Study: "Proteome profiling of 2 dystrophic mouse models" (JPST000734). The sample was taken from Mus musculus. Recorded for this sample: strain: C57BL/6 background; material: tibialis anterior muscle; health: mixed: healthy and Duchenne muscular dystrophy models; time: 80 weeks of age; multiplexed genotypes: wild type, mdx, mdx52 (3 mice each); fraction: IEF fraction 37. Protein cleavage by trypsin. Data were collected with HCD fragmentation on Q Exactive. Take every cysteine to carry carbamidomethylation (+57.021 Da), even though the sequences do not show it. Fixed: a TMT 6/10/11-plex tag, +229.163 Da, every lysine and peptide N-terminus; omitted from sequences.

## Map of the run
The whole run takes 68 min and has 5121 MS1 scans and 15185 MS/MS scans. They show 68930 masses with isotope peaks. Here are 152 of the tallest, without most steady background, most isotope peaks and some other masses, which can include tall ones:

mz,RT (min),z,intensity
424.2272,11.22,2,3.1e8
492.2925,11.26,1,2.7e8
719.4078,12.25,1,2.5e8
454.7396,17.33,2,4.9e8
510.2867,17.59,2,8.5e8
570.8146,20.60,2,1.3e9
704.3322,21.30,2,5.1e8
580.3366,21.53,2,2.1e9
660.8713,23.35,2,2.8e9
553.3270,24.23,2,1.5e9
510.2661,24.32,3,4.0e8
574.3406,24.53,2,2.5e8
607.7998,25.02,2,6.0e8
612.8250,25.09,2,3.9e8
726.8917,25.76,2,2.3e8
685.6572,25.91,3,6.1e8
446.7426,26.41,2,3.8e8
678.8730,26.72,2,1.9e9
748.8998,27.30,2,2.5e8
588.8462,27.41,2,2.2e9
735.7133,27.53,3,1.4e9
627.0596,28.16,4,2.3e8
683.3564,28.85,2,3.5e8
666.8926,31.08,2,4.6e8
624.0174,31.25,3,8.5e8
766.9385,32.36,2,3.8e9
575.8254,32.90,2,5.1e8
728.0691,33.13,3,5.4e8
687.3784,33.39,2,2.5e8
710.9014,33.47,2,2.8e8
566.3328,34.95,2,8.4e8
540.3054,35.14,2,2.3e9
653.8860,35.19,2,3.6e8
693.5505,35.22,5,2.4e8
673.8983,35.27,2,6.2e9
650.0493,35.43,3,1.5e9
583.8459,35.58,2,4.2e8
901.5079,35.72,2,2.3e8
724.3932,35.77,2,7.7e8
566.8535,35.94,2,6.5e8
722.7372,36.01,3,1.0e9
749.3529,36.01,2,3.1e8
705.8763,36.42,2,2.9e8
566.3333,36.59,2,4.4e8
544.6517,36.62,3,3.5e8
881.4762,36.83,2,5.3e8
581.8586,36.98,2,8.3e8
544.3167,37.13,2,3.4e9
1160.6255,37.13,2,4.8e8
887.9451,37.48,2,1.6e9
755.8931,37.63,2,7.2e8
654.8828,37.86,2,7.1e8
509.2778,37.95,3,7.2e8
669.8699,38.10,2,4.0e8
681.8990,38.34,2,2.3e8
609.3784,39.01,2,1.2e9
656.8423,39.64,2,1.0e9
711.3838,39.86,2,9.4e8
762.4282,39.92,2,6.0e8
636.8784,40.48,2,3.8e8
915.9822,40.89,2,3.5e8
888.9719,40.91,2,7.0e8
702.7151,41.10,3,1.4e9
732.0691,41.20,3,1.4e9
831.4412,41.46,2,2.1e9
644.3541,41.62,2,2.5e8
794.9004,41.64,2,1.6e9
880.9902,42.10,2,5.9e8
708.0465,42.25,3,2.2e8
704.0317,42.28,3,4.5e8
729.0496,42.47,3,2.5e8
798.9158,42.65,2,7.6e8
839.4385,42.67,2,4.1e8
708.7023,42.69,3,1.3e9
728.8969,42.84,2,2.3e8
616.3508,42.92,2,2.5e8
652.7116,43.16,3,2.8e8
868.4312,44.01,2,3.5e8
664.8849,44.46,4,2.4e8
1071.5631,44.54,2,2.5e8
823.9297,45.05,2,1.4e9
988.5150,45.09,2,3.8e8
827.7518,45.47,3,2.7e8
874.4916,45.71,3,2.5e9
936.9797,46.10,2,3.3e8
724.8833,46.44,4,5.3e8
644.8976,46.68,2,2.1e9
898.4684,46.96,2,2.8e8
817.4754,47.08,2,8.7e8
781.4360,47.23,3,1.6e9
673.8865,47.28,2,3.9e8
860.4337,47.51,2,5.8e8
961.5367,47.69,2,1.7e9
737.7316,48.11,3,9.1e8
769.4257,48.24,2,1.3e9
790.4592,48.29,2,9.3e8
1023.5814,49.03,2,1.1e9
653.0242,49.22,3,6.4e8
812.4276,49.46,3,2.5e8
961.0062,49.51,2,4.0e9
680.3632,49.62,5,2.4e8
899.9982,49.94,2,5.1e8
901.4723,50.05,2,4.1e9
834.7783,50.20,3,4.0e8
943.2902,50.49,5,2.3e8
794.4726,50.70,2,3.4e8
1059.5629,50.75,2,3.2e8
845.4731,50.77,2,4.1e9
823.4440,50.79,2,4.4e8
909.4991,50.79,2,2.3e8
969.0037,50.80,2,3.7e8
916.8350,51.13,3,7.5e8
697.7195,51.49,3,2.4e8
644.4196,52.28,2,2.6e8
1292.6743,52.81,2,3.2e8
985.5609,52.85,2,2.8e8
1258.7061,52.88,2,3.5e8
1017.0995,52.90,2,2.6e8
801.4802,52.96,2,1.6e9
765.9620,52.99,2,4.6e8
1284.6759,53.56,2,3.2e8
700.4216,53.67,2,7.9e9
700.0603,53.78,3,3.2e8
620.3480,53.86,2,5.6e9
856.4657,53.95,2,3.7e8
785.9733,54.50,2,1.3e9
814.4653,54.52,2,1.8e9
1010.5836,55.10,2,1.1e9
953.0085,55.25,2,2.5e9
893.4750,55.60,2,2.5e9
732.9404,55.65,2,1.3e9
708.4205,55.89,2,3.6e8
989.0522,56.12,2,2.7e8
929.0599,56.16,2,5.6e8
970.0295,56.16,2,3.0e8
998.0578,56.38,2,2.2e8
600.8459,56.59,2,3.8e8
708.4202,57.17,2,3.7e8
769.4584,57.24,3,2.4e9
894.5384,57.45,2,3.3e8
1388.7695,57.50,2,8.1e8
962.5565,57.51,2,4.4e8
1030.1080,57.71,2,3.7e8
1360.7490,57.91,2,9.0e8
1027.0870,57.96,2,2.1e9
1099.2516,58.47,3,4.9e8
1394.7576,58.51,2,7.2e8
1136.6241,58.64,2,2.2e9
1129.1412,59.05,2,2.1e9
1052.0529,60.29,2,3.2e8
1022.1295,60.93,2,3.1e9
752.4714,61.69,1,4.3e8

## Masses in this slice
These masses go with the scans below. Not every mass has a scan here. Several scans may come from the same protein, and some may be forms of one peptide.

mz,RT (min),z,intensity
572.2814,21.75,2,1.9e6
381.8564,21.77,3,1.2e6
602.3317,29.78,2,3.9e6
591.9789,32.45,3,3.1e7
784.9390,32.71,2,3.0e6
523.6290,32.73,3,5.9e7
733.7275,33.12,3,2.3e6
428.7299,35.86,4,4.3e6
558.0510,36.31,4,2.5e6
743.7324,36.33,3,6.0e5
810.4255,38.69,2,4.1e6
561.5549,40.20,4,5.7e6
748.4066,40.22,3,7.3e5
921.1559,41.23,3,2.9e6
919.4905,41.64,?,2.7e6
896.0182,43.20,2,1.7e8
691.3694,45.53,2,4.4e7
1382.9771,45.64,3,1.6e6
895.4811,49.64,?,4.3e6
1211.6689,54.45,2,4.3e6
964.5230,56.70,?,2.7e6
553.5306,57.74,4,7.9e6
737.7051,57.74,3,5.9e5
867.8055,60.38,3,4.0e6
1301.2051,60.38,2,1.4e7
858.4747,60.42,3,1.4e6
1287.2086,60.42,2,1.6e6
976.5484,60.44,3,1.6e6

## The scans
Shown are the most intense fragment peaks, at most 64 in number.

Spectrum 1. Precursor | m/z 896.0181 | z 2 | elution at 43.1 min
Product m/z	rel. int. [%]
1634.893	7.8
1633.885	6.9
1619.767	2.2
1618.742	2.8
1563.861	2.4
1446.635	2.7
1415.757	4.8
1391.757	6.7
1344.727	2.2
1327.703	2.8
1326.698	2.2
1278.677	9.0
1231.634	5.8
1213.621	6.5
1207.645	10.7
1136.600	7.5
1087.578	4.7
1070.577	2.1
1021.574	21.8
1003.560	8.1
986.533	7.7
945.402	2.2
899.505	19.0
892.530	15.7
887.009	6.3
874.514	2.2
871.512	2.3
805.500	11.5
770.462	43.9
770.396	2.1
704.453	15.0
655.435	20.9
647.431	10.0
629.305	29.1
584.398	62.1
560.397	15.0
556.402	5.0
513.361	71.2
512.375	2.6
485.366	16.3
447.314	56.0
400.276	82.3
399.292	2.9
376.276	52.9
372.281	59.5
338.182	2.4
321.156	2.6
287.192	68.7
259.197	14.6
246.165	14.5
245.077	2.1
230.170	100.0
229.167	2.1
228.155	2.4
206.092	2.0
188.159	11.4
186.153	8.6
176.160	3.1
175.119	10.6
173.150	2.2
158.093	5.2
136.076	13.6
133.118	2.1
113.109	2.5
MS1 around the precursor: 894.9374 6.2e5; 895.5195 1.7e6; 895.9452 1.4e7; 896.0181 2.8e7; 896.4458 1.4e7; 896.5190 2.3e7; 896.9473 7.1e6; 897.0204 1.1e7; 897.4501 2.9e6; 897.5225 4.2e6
Fragment assignments:
y1 +K	376.276
y2 +A	447.314
y3 +I	560.397
y4 +S	647.431
y5 +G	704.453
y6 +T	805.500
y7 +S	892.530
y8 +E	1021.574
y9 +D	1136.600
y10 +A	1207.645
y11 +A	1278.677
y12 +L	1391.757
b1 +G	287.192
b2 +I	400.276
b3 +L	513.361
b4 +A	584.398
b5 +A	655.435
b6 +D	770.462
b7 +E	899.505
b8 +S	986.533
b9 +T	1087.578
b11 +GS	1231.634
b12 +I	1344.727
b13 +A	1415.757
y7-H2O	874.514
y8-H2O	1003.560
b11-H2O	1213.621
a1	259.197
a2	372.281
a3	485.366
a4	556.402
a7	871.512
p-H2O 2+	887.009
int. DE	245.077
intact tag	230.170
Best match: GILAADESTGSIAK (almost certain, 99%)
Protein: Fructose-bisphosphate aldolase A (Aldoa, P05064)

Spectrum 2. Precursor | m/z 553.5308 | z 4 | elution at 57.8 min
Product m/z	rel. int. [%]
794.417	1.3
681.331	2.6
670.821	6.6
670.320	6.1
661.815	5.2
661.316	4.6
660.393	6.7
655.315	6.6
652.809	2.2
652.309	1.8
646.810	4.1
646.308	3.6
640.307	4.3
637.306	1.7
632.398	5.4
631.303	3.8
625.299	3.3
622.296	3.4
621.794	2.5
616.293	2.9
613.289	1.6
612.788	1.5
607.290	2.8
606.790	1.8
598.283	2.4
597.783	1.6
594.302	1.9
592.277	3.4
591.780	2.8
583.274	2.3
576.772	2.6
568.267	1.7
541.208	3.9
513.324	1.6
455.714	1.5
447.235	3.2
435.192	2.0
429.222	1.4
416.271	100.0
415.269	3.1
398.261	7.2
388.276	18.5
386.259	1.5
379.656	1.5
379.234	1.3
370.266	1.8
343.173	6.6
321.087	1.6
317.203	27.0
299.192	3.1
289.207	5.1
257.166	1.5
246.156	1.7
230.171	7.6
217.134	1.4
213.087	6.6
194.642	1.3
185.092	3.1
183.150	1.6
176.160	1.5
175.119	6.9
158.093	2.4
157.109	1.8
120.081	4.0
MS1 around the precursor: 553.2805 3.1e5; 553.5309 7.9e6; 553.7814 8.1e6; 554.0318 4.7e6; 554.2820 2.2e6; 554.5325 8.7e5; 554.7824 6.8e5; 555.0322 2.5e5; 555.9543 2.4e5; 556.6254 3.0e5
Fragment assignments:
y1 +R	175.119
y2 +A	246.156
y4 +SN	447.235
y5 +F	594.302
y6 +S	681.331
y7 +I	794.417
y11 2+	621.794
y12 2+ +P	670.320
b1 +S	317.203
b2 +V	416.271
b3 +P	513.324
b4 +F	660.393
y1-H2O	157.109
y1-NH3	158.093
y3-NH3	343.173
y4-H2O	429.222
y11-H2O 2+	612.788
y12-H2O 2+	661.316
b2-H2O	398.261
a1	289.207
a2	388.276
a4	632.398
int. PD-CO	185.092
int. PD	213.087
int. PPLA	379.234
imm(F)	120.081
intact tag	230.171
y11-H2O 2+ 13C	613.289
y11 2+ 13C	622.296
y12-H2O 2+ 13C	661.815
y12 2+ 13C	670.821
Best match: SVPFPDPPLAEISFSNAR + a calcium ion in place of two protons (+37.947 Da) (site open) (highly likely, 90%)
Protein: Nascent polypeptide-associated complex subunit alpha, muscle-specific form (Naca, P70670)

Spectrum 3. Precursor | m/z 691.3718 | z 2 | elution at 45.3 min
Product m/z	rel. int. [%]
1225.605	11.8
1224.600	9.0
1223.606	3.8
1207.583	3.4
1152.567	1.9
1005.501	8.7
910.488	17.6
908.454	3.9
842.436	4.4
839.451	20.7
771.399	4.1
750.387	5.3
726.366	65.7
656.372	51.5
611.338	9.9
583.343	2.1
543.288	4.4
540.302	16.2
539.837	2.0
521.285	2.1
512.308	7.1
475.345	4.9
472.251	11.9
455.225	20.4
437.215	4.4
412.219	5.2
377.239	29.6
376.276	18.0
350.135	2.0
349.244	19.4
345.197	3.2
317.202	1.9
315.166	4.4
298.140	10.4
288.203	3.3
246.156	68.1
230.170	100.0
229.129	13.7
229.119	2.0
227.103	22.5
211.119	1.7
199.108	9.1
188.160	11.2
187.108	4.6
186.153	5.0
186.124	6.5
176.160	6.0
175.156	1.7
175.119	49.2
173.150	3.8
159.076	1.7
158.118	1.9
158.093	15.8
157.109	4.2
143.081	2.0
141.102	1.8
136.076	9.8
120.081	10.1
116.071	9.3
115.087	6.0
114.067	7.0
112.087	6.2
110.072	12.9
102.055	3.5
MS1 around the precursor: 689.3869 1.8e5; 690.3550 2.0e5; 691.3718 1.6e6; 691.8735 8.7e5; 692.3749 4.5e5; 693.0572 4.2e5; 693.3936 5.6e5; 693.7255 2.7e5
Fragment assignments:
y1 +R	175.119
y2 +A	246.156
y4 +PE	472.251
y5 +A	543.288
y6 +L	656.372
y7 +D	771.399
y8 +A	842.436
y9 +Y	1005.501
b1 +F	377.239
b2 +Y	540.302
b3 +A	611.338
b4 +D	726.366
b5 +L	839.451
b6 +A	910.488
y1-H2O	157.109
y1-NH3	158.093
y2-NH3	229.129
y4-NH3	455.225
a1	349.244
a2	512.308
a3	583.343
int. PE-CO	199.108
int. PE	227.103
int. DL	229.119
int. APE	298.140
int. YAD	350.135
imm(E)	102.055
imm(R-NH3)	112.087
imm(F)	120.081
imm(Y)	136.076
intact tag	230.170
Best match: FYADLAPEAR (almost certain, 99%)
Protein: UDP-N-acetylhexosamine pyrophosphorylase-like protein 1 (Uap1l1, Q3TW96)

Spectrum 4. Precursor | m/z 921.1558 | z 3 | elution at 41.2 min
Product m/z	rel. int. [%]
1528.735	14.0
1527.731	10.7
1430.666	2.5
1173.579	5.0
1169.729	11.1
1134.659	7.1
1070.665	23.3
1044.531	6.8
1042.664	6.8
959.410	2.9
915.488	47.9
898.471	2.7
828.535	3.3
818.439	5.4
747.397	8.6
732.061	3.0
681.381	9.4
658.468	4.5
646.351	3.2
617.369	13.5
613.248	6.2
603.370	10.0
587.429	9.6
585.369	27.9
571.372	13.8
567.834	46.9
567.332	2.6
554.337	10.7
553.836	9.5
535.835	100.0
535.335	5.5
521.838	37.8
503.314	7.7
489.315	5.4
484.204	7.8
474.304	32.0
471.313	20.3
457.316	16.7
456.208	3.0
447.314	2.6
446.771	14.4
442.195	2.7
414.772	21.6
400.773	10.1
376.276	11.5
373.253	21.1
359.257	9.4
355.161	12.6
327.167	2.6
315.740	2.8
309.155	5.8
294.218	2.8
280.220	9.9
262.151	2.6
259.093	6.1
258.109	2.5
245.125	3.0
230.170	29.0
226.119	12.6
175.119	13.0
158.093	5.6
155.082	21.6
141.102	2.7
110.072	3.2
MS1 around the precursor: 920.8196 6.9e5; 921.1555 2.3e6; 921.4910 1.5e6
Fragment assignments:
y1 +R	175.119
y2 +S	262.151
y4 +LV	474.304
y6 +GD	646.351
y7 +T	747.397
y8 +A	818.439
y9 +P	915.488
y10 +E	1044.531
y11 +E	1173.579
y14 +GAE	1430.666
y15 +P	1527.731
b1 +K	587.429
b1 2+	294.218
b2 +A	658.468
b3 2+ +S	373.253
b4 2+ +M(+15.99)	446.771
b5 2+ +L	503.314
b6 +E	1134.659
b6 2+	567.834
b7 2+ +V	617.369
y1-NH3	158.093
y2-NH3	245.125
y9-NH3	898.471
b4-CH4SO	828.535
b6-CH4SO	1070.665
b7-CH4SO	1169.729
int. PGA	226.119
int. GAE	258.109
int. PATG	327.167
int. PGAE	355.161
int. PATGD	442.195
int. PGAEE	484.204
int. PGAEEE	613.248
intact tag	230.170
y15 13C	1528.735
Best match: KASM(+15.99)LEVPGAEEEPATGDLVSR as its M+1 isotope (almost certain, 99%)
Protein: Alpha-protein kinase 3 (Alpk3, Q924C5)

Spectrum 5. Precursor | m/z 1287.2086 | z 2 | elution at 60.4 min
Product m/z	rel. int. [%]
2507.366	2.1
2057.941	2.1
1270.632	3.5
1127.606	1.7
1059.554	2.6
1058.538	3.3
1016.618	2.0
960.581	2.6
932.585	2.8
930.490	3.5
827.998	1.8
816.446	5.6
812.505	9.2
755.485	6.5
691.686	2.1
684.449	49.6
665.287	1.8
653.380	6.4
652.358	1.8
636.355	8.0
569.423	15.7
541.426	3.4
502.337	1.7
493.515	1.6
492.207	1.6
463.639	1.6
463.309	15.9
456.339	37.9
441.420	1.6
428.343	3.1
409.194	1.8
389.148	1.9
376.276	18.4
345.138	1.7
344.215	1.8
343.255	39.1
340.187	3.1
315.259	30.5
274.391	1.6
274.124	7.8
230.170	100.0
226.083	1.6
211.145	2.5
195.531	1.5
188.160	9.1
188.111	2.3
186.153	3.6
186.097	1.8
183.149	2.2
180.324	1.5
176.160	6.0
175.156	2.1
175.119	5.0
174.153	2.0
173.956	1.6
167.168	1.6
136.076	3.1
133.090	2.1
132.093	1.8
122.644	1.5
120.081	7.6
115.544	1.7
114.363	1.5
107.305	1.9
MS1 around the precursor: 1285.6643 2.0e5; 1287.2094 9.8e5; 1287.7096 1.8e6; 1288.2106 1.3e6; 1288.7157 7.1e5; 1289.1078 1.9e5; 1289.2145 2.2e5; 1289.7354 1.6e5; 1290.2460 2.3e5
Fragment assignments:
y1 +K	376.276
y2 +S	463.309
y3 +W(+3.99)	653.380
y4 +Y	816.446
y5 +N	930.490
y6 +Q	1058.538
b1 +I	343.255
b2 +L	456.339
b3 +L	569.423
b4 +D	684.449
b5 +A	755.485
b6 +G	812.505
y3-NH3	636.355
a1	315.259
a2	428.343
a3	541.426
int. TNE	345.138
int. FTNE	492.207
imm(F)	120.081
imm(Y)	136.076
intact tag	230.170
Best match: ILLDAGFTNELVQNYW(+3.99)SK (highly likely, 90%)
Protein: Voltage-dependent calcium channel subunit alpha-2/delta-1 (Cacna2d1, O08532)

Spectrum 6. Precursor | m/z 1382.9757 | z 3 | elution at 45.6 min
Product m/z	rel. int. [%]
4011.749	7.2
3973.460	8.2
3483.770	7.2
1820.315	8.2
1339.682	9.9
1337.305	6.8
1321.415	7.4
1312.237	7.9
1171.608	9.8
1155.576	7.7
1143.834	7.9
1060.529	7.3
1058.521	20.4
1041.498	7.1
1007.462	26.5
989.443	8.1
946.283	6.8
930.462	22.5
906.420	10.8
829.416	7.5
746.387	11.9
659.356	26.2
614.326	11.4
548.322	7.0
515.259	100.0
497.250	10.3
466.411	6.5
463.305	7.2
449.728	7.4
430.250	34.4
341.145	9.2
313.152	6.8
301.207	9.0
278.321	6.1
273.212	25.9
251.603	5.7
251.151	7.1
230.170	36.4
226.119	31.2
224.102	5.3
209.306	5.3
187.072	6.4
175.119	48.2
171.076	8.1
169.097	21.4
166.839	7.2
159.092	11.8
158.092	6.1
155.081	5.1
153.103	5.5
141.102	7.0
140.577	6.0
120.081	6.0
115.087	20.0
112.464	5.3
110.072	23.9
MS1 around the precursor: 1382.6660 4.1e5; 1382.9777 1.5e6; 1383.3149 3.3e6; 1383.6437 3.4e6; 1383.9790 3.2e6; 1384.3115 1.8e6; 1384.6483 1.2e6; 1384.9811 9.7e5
Fragment assignments:
y1 +R	175.119
y5	515.259
y6 +V	614.326
y8 +SQ	829.416
y9 +T	930.462
y10 +Q	1058.521
y11 +L	1171.608
b1 +A	301.207
b2 +E	430.250
b4 +TQ	659.356
b5 +S	746.387
b6 +C	906.420
b7 +T	1007.462
y1-NH3	158.092
y5-H2O	497.250
y10-NH3	1041.498
a1	273.212
int. PA-CO	141.102
int. GP	155.081
int. PA	169.097
int. EG	187.072
int. PQ	226.119
int. HL	251.151
int. PQS	313.152
int. PAGD	341.145
imm(H)	110.072
imm(F)	120.081
imm(W)	159.092
intact tag	230.170
Best match: AETQSCTWM(+15.99)FGPQSLNPAEGSGEQHLQTSQVPAGDR (highly likely, 90%)
Protein: Xin actin-binding repeat-containing protein 1 (Xirp1, O70373)

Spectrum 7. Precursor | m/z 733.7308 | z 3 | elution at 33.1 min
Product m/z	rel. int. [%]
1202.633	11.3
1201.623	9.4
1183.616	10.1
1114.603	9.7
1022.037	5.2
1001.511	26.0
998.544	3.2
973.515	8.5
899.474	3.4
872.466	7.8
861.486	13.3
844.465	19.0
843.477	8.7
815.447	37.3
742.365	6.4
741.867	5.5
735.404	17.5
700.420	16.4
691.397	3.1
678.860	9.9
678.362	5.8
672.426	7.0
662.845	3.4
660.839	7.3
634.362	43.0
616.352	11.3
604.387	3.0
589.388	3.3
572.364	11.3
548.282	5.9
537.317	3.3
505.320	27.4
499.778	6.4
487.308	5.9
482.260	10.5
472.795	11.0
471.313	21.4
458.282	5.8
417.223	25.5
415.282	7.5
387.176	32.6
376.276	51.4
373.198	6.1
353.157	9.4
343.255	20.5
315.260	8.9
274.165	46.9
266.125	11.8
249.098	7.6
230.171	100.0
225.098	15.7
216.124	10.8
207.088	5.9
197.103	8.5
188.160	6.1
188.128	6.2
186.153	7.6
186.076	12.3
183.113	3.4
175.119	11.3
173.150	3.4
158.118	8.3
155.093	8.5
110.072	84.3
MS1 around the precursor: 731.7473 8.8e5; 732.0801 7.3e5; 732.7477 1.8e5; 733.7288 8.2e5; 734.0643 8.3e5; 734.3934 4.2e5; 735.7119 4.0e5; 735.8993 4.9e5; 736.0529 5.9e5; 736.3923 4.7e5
Fragment assignments:
y1 +K	376.276
y2 +E	505.320
y3 +E	634.362
y5 +QV	861.486
y6 +H	998.544
y6 2+	499.778
b1 +L	343.255
b2 +Q	471.313
b3 +T	572.364
b4 +Q	700.420
b5 +N(+0.98)	815.447
b6 +G	872.466
b7 +E	1001.511
b8 +L	1114.603
b9 +S	1201.623
y2-H2O	487.308
y3-H2O	616.352
y5-H2O	843.477
y5-NH3	844.465
y11-NH3 2+	741.867
b9-H2O	1183.616
b10-H2O 2+	660.839
a1	315.260
a4	672.426
a7	973.515
int. SH-CO	197.103
int. SH-H2O	207.088
int. SH	225.098
int. HQ	266.125
int. SHQ	353.157
imm(H)	110.072
intact tag	230.171
y11-NH3 2+ 13C	742.365
b9 13C	1202.633
Best match: LQTQN(+0.98)GELSHQVEEK (almost certain, 99%)
Protein: Myosin, heavy polypeptide 13, skeletal muscle (Myh13, B1AR69)

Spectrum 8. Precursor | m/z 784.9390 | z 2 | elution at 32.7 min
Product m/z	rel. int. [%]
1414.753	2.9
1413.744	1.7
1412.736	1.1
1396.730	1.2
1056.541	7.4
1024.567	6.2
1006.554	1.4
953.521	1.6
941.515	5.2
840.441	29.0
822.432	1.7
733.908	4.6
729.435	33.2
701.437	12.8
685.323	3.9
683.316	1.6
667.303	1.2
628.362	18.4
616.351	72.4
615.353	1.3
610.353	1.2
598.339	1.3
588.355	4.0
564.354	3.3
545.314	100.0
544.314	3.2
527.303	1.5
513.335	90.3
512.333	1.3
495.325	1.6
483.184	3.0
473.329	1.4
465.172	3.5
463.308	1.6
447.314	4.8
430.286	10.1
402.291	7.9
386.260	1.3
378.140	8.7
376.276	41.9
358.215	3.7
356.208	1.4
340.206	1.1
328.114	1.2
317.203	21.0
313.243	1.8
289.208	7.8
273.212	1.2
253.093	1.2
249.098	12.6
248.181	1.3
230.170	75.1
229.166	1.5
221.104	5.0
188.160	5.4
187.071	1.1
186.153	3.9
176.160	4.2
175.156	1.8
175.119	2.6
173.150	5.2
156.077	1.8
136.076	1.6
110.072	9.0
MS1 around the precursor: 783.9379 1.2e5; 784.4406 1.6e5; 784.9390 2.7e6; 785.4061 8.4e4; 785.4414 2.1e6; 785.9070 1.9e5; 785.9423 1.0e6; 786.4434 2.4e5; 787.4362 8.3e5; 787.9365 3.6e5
Fragment assignments:
y1 +K	376.276
y2 +H	513.335
y3 +N(+0.98)	628.362
y5 +PD	840.441
y6 +I	953.521
y7 +A	1024.567
b1 +S	317.203
b2 +L	430.286
b3 +D	545.314
b4 +A	616.351
b5 +I	729.435
b7 +PD	941.515
b8 +N(+0.98)	1056.541
y2-H2O	495.325
y3-H2O	610.353
y5-H2O	822.432
y7-H2O	1006.554
b3-H2O	527.303
b4-H2O	598.339
a1	289.208
a2	402.291
a4	588.355
a5	701.437
int. DA	187.071
int. N(+0.98)H	253.093
int. PDN(+0.98)	328.114
int. PDN(+0.98)H	465.172
imm(H)	110.072
intact tag	230.170
Best match: SLDAIPDN(+0.98)HK (almost certain, 99%)
Protein: F-actin-capping protein subunit beta (Capzb, P47757)

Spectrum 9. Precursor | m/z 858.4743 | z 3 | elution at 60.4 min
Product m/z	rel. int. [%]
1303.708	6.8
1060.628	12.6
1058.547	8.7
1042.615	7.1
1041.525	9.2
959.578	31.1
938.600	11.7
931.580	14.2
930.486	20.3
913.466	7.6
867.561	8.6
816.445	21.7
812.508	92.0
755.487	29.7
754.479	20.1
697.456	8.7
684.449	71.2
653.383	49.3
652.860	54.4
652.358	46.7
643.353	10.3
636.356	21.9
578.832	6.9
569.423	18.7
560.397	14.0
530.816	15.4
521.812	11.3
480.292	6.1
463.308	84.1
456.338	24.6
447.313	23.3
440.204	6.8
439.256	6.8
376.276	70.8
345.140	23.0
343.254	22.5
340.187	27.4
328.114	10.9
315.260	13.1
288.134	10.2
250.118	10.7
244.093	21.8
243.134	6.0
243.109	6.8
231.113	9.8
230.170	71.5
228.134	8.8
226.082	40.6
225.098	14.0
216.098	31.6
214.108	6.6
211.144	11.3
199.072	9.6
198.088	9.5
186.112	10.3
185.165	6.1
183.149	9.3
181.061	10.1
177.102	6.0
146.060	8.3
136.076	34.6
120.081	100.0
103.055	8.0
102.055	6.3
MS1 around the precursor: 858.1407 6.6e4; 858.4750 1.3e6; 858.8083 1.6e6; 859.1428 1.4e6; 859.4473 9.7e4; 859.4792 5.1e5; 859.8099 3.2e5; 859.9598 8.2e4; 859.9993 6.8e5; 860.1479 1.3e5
The same neutral mass as scan 5, in a different charge state and at about the same time. The peaks in common include that scan's b5, b6, y1, y2, y3, y4, y5 and y6.
Fragment assignments:
y1 +K	376.276
y2 +S	463.308
y3 +W(+3.99)	653.383
y4 +Y	816.445
y5 +N	930.486
y6 +Q	1058.547
b1 +I	343.254
b2 +L	456.338
b3 +L	569.423
b4 +D	684.449
b5 +A	755.487
b6 +G	812.508
b7 +F	959.578
b8 +T	1060.628
b10 +NE	1303.708
y3-NH3	636.356
y5-NH3	913.466
y6-NH3	1041.525
b8-H2O	1042.615
a1	315.260
a7	931.580
int. TN-H2O	198.088
int. TN	216.098
int. NE-H2O	226.082
int. VQ	228.134
int. QN	243.109
int. EL	243.134
int. NE	244.093
int. TNE	345.140
imm(E)	102.055
imm(F)	120.081
imm(Y)	136.076
intact tag	230.170
Best match: ILLDAGFTNELVQNYW(+3.99)SK (highly likely, 90%)
Protein: Voltage-dependent calcium channel subunit alpha-2/delta-1 (Cacna2d1, O08532)

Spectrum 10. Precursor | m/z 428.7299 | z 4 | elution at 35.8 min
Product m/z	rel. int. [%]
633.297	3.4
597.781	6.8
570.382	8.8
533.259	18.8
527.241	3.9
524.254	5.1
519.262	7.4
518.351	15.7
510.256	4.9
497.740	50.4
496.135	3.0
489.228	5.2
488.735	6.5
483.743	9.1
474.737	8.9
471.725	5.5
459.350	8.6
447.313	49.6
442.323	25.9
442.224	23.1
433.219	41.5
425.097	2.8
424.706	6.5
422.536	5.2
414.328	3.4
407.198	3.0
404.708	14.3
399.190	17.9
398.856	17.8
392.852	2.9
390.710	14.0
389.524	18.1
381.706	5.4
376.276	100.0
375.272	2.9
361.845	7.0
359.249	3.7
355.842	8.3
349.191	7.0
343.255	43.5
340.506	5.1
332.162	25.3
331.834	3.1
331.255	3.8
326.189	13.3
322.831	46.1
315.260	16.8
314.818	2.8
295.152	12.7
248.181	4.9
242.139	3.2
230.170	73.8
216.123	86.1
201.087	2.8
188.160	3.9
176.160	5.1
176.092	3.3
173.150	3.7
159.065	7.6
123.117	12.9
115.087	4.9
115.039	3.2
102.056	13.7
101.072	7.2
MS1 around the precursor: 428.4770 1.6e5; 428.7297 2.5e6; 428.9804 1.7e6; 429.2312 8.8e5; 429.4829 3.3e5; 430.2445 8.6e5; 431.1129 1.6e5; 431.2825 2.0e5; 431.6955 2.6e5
Fragment assignments:
y1 +K	376.276
y2 +A	447.313
y3 +A	518.351
b1 +I	343.255
b2 +V	442.323
b3 +Q	570.382
y1-NH3	359.249
y8-H2O 2+	527.241
a1	315.260
a2	414.328
int. AE(+37.95)GE	425.097
imm(Q)	101.072
imm(E)	102.056
intact tag	230.170
Best match: IVQAEGEAEAAK and a calcium ion in place of two protons (+37.947 Da), position not fixed by the fragments (highly likely, 90%)
Protein: Prohibitin-2 (Phb2, O35129)

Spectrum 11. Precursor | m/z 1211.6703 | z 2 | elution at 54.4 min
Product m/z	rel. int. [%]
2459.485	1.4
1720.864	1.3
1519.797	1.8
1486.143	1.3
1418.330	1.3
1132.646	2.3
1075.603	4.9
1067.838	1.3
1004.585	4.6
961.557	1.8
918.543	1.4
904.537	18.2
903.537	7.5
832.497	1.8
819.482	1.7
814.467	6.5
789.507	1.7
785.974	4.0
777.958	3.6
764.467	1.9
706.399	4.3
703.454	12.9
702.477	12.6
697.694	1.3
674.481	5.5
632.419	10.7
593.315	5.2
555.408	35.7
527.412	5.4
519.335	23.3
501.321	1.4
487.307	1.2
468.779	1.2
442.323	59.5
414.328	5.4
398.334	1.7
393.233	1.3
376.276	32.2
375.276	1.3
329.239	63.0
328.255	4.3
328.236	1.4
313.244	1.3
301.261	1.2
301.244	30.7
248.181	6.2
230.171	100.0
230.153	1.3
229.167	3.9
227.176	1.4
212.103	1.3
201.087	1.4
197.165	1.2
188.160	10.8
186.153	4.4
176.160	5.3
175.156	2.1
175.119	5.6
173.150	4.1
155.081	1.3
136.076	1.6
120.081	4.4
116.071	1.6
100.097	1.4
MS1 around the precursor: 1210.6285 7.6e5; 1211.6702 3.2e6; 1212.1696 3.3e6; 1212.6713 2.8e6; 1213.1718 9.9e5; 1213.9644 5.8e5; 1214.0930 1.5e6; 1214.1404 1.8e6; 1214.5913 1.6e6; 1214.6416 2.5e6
Fragment assignments:
y1 +K	376.276
y2 +E(+14.02)	519.335
y3 +I	632.419
y4 +A	703.454
y5 +E	832.497
y6 +A	903.537
y7 +T	1004.585
y9 +GA	1132.646
y15	1720.864
b1 +V	329.239
b2 +L	442.323
b3 +L	555.408
b4 +F	702.477
b5 +S	789.507
b6 +D	904.537
b7 +G	961.557
b8 +N	1075.603
b13	1519.797
y2-H2O	501.321
a1	301.244
a2	414.328
a3	527.412
a4	674.481
int. AE	201.087
int. LL	227.176
imm(F)	120.081
intact tag	230.171
Best match: VLLFSDGNSQGATAEAIE(+14.02)K (highly likely, 90%)
Protein: Collagen alpha-1(VI) chain (Col6a1, Q04857)

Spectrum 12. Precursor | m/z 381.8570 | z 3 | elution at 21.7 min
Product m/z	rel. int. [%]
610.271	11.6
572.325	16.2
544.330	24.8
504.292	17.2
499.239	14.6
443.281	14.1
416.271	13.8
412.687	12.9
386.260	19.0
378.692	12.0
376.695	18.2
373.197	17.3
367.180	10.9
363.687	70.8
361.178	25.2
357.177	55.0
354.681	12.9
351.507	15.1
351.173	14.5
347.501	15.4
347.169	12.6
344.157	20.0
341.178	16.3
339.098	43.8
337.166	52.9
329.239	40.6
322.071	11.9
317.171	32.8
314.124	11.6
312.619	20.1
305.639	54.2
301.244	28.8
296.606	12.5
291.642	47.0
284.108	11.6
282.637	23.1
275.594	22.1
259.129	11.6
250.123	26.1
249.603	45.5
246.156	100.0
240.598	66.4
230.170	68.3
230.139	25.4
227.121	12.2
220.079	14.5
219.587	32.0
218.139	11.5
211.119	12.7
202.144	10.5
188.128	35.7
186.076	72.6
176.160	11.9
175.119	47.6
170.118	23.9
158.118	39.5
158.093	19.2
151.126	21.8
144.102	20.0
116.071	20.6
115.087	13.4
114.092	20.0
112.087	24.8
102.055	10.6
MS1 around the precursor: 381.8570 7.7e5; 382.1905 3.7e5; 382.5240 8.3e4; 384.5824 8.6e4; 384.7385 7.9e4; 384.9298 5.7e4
Fragment assignments:
y1 +R	175.119
y2 +A	246.156
y4 2+ +VD(+37.95)	249.603
y5 2+ +E	314.124
b1 +V	329.239
b2 +S	416.271
y1-NH3	158.093
y4-H2O 2+	240.598
a1	301.244
imm(E)	102.055
imm(R-NH3)	112.087
intact tag	230.170
Best match: VSTEVDAR + a calcium ion in place of two protons (+37.947 Da) (site open) (highly likely, 90%)
Protein: Transaldolase (Taldo1, Q93092)

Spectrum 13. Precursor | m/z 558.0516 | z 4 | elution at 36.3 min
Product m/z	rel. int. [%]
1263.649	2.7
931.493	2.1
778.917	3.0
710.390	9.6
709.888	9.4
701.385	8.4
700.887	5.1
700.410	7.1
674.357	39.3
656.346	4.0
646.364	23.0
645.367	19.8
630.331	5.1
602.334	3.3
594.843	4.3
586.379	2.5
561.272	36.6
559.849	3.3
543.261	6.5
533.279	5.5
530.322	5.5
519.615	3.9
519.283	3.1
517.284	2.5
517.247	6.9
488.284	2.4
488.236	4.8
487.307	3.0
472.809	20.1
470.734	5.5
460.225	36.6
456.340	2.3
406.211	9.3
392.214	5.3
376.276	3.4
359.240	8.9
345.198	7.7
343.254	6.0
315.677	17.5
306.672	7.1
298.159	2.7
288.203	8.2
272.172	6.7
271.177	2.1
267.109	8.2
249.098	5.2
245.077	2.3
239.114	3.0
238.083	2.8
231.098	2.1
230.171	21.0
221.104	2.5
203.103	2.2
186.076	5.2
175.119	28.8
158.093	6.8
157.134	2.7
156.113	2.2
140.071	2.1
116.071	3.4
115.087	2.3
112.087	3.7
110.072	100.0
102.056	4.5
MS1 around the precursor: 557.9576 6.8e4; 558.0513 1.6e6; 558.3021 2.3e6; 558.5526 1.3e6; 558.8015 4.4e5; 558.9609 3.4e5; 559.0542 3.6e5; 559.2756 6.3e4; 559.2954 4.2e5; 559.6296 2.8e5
Fragment assignments:
y1 +R	175.119
y2 +I	288.203
y3 +A	359.240
y4 +E	488.284
y6 2+ +VK	472.809
y7 2+ +D	530.322
y8 2+ +E	594.843
y9 2+ +T	645.367
y10 2+ +E	709.888
y11 3+ +H	519.283
b1 +D	345.198
b2 +D	460.225
b3 +T	561.272
b4 +L	674.357
b5 2+ +H	406.211
b6 2+ +E	470.734
y1-NH3	158.093
y2-NH3	271.177
y10-H2O 2+	700.887
b3-H2O	543.261
b4-H2O	656.346
a3	533.279
a4	646.364
int. ET-CO	203.103
int. ET	231.098
int. HE-CO	239.114
int. ED	245.077
int. HE-H2O	249.098
int. HE	267.109
int. KE	487.307
int. VKE	586.379
imm(E)	102.056
imm(H)	110.072
imm(R-NH3)	112.087
intact tag	230.171
y11 3+ 13C	519.615
y10-H2O 2+ 13C	701.385
y10 2+ 13C	710.390
Best match: DDTLHETEDVKEAIR (almost certain, 99%)
Protein: Cytochrome b-c1 complex subunit 7 (Uqcrb, Q9D855)

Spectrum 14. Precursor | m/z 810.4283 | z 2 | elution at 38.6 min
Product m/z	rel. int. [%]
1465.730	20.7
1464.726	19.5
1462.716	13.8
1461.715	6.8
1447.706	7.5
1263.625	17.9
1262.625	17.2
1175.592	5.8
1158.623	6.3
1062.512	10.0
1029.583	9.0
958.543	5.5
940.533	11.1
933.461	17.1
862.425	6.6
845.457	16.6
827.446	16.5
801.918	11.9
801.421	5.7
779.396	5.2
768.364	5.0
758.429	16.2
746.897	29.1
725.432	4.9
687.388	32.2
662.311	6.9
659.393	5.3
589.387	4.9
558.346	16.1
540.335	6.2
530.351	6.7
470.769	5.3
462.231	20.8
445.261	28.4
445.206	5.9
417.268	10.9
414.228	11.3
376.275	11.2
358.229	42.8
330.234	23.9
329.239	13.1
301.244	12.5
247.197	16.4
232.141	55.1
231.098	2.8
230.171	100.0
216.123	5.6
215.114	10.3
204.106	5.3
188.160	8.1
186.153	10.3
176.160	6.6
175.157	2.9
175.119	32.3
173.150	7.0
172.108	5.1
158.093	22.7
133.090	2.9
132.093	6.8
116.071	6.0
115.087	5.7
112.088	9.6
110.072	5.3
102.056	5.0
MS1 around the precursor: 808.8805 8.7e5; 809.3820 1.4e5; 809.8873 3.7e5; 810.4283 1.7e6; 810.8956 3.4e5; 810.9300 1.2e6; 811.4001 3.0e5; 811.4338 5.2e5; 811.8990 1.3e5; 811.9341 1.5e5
Fragment assignments:
y1 +R	175.119
y2 +G	232.141
y4 +TE	462.231
y6 +AE	662.311
y8 +SL	862.425
y9 +A	933.461
y10 +E	1062.512
y11 +L	1175.592
y12 +S	1262.625
b1 +Q	358.229
b2 +S	445.261
b3 +L	558.346
b4 +E	687.388
b5 +A	758.429
b6 +S	845.457
b7 +L	958.543
b8 +A	1029.583
b9 +E	1158.623
y1-NH3	158.093
y2-NH3	215.114
y4-NH3	445.206
b3-H2O	540.335
b6-H2O	827.446
b7-H2O	940.533
a1	330.234
a2	417.268
a3	530.351
a4	659.393
p-H2O 2+	801.421
p-NH3 2+	801.918
int. ET	231.098
imm(E)	102.056
imm(R-NH3)	112.088
intact tag	230.171
y12 13C	1263.625
Best match: QSLEASLAETEGR (almost certain, 99%)
Protein: Keratin, type I cytoskeletal 10 (KRT10, P13645, Homo sapiens) (or a close relative), a common contaminant

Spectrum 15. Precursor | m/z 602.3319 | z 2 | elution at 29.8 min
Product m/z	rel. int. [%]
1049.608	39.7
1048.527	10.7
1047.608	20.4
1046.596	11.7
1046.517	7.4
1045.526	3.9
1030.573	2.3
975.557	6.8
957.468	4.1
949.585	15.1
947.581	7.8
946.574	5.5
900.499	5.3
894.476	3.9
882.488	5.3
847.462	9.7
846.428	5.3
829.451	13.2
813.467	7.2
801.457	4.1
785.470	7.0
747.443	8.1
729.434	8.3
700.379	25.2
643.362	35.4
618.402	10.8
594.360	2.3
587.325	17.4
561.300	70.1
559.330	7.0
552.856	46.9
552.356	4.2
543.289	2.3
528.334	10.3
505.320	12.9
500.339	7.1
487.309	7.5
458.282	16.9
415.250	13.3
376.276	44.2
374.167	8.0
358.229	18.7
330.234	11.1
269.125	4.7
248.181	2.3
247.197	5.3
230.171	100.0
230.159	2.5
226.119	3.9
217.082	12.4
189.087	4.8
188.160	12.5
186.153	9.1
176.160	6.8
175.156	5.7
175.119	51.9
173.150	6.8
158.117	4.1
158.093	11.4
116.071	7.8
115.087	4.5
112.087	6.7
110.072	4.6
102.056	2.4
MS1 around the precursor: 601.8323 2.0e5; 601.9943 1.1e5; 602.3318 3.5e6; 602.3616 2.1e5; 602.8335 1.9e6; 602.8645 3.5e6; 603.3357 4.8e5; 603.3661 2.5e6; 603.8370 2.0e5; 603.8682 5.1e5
Fragment assignments:
y1 +R	175.119
y5	561.300
y8 +GLD	846.428
b1 +Q	358.229
b2 +G	415.250
b3 +L	528.334
b4 +D	643.362
b5 +G	700.379
b6 +L	813.467
b7 +S	900.499
y1-NH3	158.093
y3-NH3	374.167
y5-H2O	543.289
b7-H2O	882.488
a1	330.234
a3	500.339
a6	785.470
imm(E)	102.056
imm(R-NH3)	112.087
intact tag	230.171
Best match: QGLDGLSER (almost certain, 99%)
Protein: Fructose-bisphosphate aldolase A (Aldoa, P05064) (or a close relative)

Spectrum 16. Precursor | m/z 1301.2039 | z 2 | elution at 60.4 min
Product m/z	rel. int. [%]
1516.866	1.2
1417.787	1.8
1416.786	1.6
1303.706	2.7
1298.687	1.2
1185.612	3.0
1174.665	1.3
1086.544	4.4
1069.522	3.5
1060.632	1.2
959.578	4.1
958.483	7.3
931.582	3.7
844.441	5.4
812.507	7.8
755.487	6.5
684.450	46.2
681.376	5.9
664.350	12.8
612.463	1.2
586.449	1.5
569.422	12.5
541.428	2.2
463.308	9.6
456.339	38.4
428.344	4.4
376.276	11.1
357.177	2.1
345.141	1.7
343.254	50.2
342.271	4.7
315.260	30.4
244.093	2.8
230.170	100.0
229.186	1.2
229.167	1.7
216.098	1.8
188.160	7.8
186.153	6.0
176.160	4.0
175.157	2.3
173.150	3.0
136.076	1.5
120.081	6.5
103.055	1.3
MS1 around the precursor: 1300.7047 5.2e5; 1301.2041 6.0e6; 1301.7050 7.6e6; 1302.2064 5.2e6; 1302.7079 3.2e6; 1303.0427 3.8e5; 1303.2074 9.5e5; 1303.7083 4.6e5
Against scan 5, this peptide measures about 27.99 Da heavier. The peaks in common include that scan's b1, b2, b3, b4, b5, b6, y1 and y2. Shifted by that mass: that scan's y3 to 681.376, y4 to 844.441, y5 to 958.483, y6 to 1086.544.
Fragment assignments:
y1 +K	376.276
y2 +S	463.308
y3 +W(+31.99)	681.376
y4 +Y	844.441
y5 +N	958.483
y6 +Q	1086.544
y7 +V	1185.612
y8 +L	1298.687
b1 +I	343.254
b2 +L	456.339
b3 +L	569.422
b4 +D	684.450
b5 +A	755.487
b6 +G	812.507
b7 +F	959.578
b8 +T	1060.632
b9 +N	1174.665
b10 +E	1303.706
b11 +L	1416.786
y3-NH3	664.350
y6-NH3	1069.522
a1	315.260
a2	428.344
a3	541.428
a7	931.582
int. TN	216.098
int. NE	244.093
int. TNE	345.141
int. NEL	357.177
imm(F)	120.081
imm(Y)	136.076
intact tag	230.170
b11 13C	1417.787
Best match: ILLDAGFTNELVQNYW(+31.99)SK (highly likely, 90%)
Protein: Voltage-dependent calcium channel subunit alpha-2/delta-1 (Cacna2d1, O08532)

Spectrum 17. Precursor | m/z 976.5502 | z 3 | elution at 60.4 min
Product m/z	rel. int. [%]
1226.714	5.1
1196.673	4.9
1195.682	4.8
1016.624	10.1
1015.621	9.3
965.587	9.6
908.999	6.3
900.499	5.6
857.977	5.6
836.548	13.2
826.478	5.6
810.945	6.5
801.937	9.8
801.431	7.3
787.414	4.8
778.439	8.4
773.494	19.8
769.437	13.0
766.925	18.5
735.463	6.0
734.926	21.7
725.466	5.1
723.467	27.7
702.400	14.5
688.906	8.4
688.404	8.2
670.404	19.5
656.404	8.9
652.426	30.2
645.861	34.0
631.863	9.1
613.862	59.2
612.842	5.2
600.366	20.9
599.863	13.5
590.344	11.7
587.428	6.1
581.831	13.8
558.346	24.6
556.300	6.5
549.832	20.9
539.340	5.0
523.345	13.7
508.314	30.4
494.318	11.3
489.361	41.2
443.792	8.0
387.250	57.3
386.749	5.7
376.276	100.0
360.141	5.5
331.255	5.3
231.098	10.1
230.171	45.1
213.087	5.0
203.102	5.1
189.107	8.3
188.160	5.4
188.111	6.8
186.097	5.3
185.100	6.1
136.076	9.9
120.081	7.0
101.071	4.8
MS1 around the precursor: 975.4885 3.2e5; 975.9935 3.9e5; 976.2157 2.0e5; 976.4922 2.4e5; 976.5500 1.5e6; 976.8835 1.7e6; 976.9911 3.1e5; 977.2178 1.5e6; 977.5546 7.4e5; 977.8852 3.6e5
Fragment assignments:
y1 +K	376.276
y2 +L	489.361
y3 +Y	652.426
y4 +A	723.467
y5 +L	836.548
y6 +E	965.587
y8 +TE	1195.682
b1 +K	587.428
b3 +AD	773.494
b3 2+	387.250
b4 2+ +L	443.792
b5 +E	1015.621
b5 2+	508.314
b6 2+ +M(+15.99)	581.831
b7 2+ +Q	645.861
b8 2+ +I	702.400
b9 2+ +E	766.925
y12-NH3 2+	810.945
b7-CH4SO	1226.714
b10-H2O 2+	801.431
b11-H2O 2+	857.977
b12-NH3 2+	908.999
int. TE-CO	203.102
int. TE-H2O	213.087
int. TE	231.098
int. TEE	360.141
imm(Q)	101.071
imm(Y)	136.076
intact tag	230.171
b10-H2O 2+ 13C	801.937
b5 13C	1016.624
Best match: KADLEM(+15.99)QIESLTEELAYLK (almost certain, 99%)
Protein: Keratin, type I cytoskeletal 10 (KRT10, P13645, Homo sapiens) (or a close relative), a common contaminant

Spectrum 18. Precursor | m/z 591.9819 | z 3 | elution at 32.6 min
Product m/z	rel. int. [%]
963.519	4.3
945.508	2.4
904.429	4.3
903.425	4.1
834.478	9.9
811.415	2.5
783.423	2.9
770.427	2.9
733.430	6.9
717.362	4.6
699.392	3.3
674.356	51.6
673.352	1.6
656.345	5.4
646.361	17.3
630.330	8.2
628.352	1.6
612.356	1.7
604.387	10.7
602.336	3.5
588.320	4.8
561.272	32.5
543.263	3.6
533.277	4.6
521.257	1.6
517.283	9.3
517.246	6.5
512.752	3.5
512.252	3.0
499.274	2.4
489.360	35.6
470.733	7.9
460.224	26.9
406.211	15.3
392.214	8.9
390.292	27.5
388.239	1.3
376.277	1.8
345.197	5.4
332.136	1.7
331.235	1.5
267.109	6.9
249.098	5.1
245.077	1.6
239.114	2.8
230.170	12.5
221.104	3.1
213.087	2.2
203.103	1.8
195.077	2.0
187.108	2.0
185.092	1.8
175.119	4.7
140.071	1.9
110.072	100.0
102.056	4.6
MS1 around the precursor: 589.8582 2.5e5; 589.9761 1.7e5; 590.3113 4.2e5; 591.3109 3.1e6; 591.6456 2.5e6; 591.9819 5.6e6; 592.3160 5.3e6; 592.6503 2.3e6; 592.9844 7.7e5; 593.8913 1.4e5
Fragment assignments: no assignments
Best match: none found

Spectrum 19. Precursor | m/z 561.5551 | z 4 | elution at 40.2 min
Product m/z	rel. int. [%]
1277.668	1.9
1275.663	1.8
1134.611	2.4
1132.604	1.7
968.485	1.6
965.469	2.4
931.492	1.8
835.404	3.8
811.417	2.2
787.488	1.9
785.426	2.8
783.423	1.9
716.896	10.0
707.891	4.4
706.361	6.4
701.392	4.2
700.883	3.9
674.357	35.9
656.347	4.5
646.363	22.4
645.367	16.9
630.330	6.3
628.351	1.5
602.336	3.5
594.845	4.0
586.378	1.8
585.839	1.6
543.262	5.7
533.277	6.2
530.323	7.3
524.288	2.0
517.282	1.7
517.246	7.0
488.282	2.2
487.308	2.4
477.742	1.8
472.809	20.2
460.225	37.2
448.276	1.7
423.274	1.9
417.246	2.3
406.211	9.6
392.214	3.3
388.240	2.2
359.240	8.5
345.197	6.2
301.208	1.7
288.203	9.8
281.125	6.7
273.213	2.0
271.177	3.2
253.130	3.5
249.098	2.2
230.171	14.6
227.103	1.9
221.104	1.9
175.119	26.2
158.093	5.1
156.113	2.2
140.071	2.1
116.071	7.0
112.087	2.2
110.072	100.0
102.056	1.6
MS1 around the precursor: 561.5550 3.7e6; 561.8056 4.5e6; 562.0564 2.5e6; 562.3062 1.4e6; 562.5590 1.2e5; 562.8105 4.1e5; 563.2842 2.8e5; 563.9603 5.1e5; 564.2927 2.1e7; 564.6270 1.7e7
Against scan 13, the neutral mass is about 14.01 Da heavier. The peaks in common include scan 13's y1, y2, y3, y4, y6 2+, y7 2+, y8 2+ and y9 2+. Moved by the same mass, divided by the ion's charge: that scan's b6 2+ to 477.742, y10 2+ to 716.896.
Fragment assignments:
y1 +R	175.119
y2 +I	288.203
y3 +A	359.240
y4 +E	488.282
y5 2+ +K	423.274
y6 2+ +V	472.809
y7 2+ +D	530.323
y8 2+ +E	594.845
y9 2+ +T	645.367
y10 2+ +E(+14.02)	716.896
y11 2+ +H	785.426
b1 +D	345.197
b2 +D	460.225
b4 +TL	674.357
b5 +H	811.417
b5 2+	406.211
b6 2+ +E(+14.02)	477.742
y1-NH3	158.093
y2-NH3	271.177
y8-H2O 2+	585.839
y10-H2O 2+	707.891
b3-H2O	543.262
b4-H2O	656.347
a3	533.277
a4	646.363
a5	783.423
int. HE(+14.02)-CO	253.130
int. HE(+14.02)	281.125
int. KE	487.308
int. VKE	586.378
imm(E)	102.056
imm(H)	110.072
imm(R-NH3)	112.087
intact tag	230.171
Best match: DDTLHE(+14.02)TEDVKEAIR (highly likely, 90%)
Protein: Cytochrome b-c1 complex subunit 7 (Uqcrb, Q9D855)

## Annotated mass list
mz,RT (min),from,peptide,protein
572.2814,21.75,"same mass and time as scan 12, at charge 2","VSTEVDAR and a calcium ion in place of two protons (+37.947 Da), position not fixed by the fragments",Taldo1
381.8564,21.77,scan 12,"VSTEVDAR, carrying a calcium ion in place of two protons (+37.947 Da) at an undetermined site",Taldo1
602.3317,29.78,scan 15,QGLDGLSER,Aldoa (or a close relative)
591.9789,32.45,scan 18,not assigned,-
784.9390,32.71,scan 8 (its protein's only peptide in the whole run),SLDAIPDN(+0.98)HK,Capzb (rests on one peptide)
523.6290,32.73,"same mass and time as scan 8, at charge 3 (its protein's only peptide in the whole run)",SLDAIPDN(+0.98)HK,Capzb (rests on one peptide)
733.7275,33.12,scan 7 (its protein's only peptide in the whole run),LQTQN(+0.98)GELSHQVEEK,Myh13 (rests on one peptide)
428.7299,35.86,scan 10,"IVQAEGEAEAAK and a calcium ion in place of two protons (+37.947 Da), position not fixed by the fragments",Phb2
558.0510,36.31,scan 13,DDTLHETEDVKEAIR,Uqcrb
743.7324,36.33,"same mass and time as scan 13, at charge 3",DDTLHETEDVKEAIR,Uqcrb
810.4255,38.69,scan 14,QSLEASLAETEGR,"KRT10 of Homo sapiens (or a close relative), a contaminant"
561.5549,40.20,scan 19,DDTLHE(+14.02)TEDVKEAIR,Uqcrb
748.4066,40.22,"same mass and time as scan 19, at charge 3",DDTLHE(+14.02)TEDVKEAIR,Uqcrb
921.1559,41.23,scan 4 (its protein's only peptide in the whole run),KASM(+15.99)LEVPGAEEEPATGDLVSR as its M+1 isotope,Alpk3 (rests on one peptide)
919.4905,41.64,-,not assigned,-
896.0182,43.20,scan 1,GILAADESTGSIAK,Aldoa
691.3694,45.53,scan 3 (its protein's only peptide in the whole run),FYADLAPEAR,Uap1l1 (rests on one peptide)
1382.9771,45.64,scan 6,AETQSCTWM(+15.99)FGPQSLNPAEGSGEQHLQTSQVPAGDR,Xirp1
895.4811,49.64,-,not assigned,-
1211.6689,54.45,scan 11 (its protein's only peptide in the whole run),VLLFSDGNSQGATAEAIE(+14.02)K,Col6a1 (rests on one peptide)
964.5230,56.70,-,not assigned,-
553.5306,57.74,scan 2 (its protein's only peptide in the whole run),"SVPFPDPPLAEISFSNAR, carrying a calcium ion in place of two protons (+37.947 Da) at an undetermined site",Naca (rests on one peptide)
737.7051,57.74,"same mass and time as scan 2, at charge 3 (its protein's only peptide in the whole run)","SVPFPDPPLAEISFSNAR and a calcium ion in place of two protons (+37.947 Da), position not fixed by the fragments",Naca (rests on one peptide)
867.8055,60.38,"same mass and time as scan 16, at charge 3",ILLDAGFTNELVQNYW(+31.99)SK,Cacna2d1
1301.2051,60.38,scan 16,ILLDAGFTNELVQNYW(+31.99)SK,Cacna2d1
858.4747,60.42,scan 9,ILLDAGFTNELVQNYW(+3.99)SK,Cacna2d1
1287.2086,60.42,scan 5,ILLDAGFTNELVQNYW(+3.99)SK,Cacna2d1
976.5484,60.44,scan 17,KADLEM(+15.99)QIESLTEELAYLK,"KRT10 of Homo sapiens (or a close relative), a contaminant"

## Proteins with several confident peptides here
- Scans 1 and 15: 2 peptides of Fructose-bisphosphate aldolase A (Aldoa, P05064). These scans cover residues 29-42 and 126-134 of its 364 residues. 1 of the peptides could also come from a close relative.
- Scans 14 and 17: 2 peptides of Keratin, type I cytoskeletal 10 (KRT10, P13645, Homo sapiens), a common contaminant. These scans cover residues 266-284 and 387-399 of its 584 residues.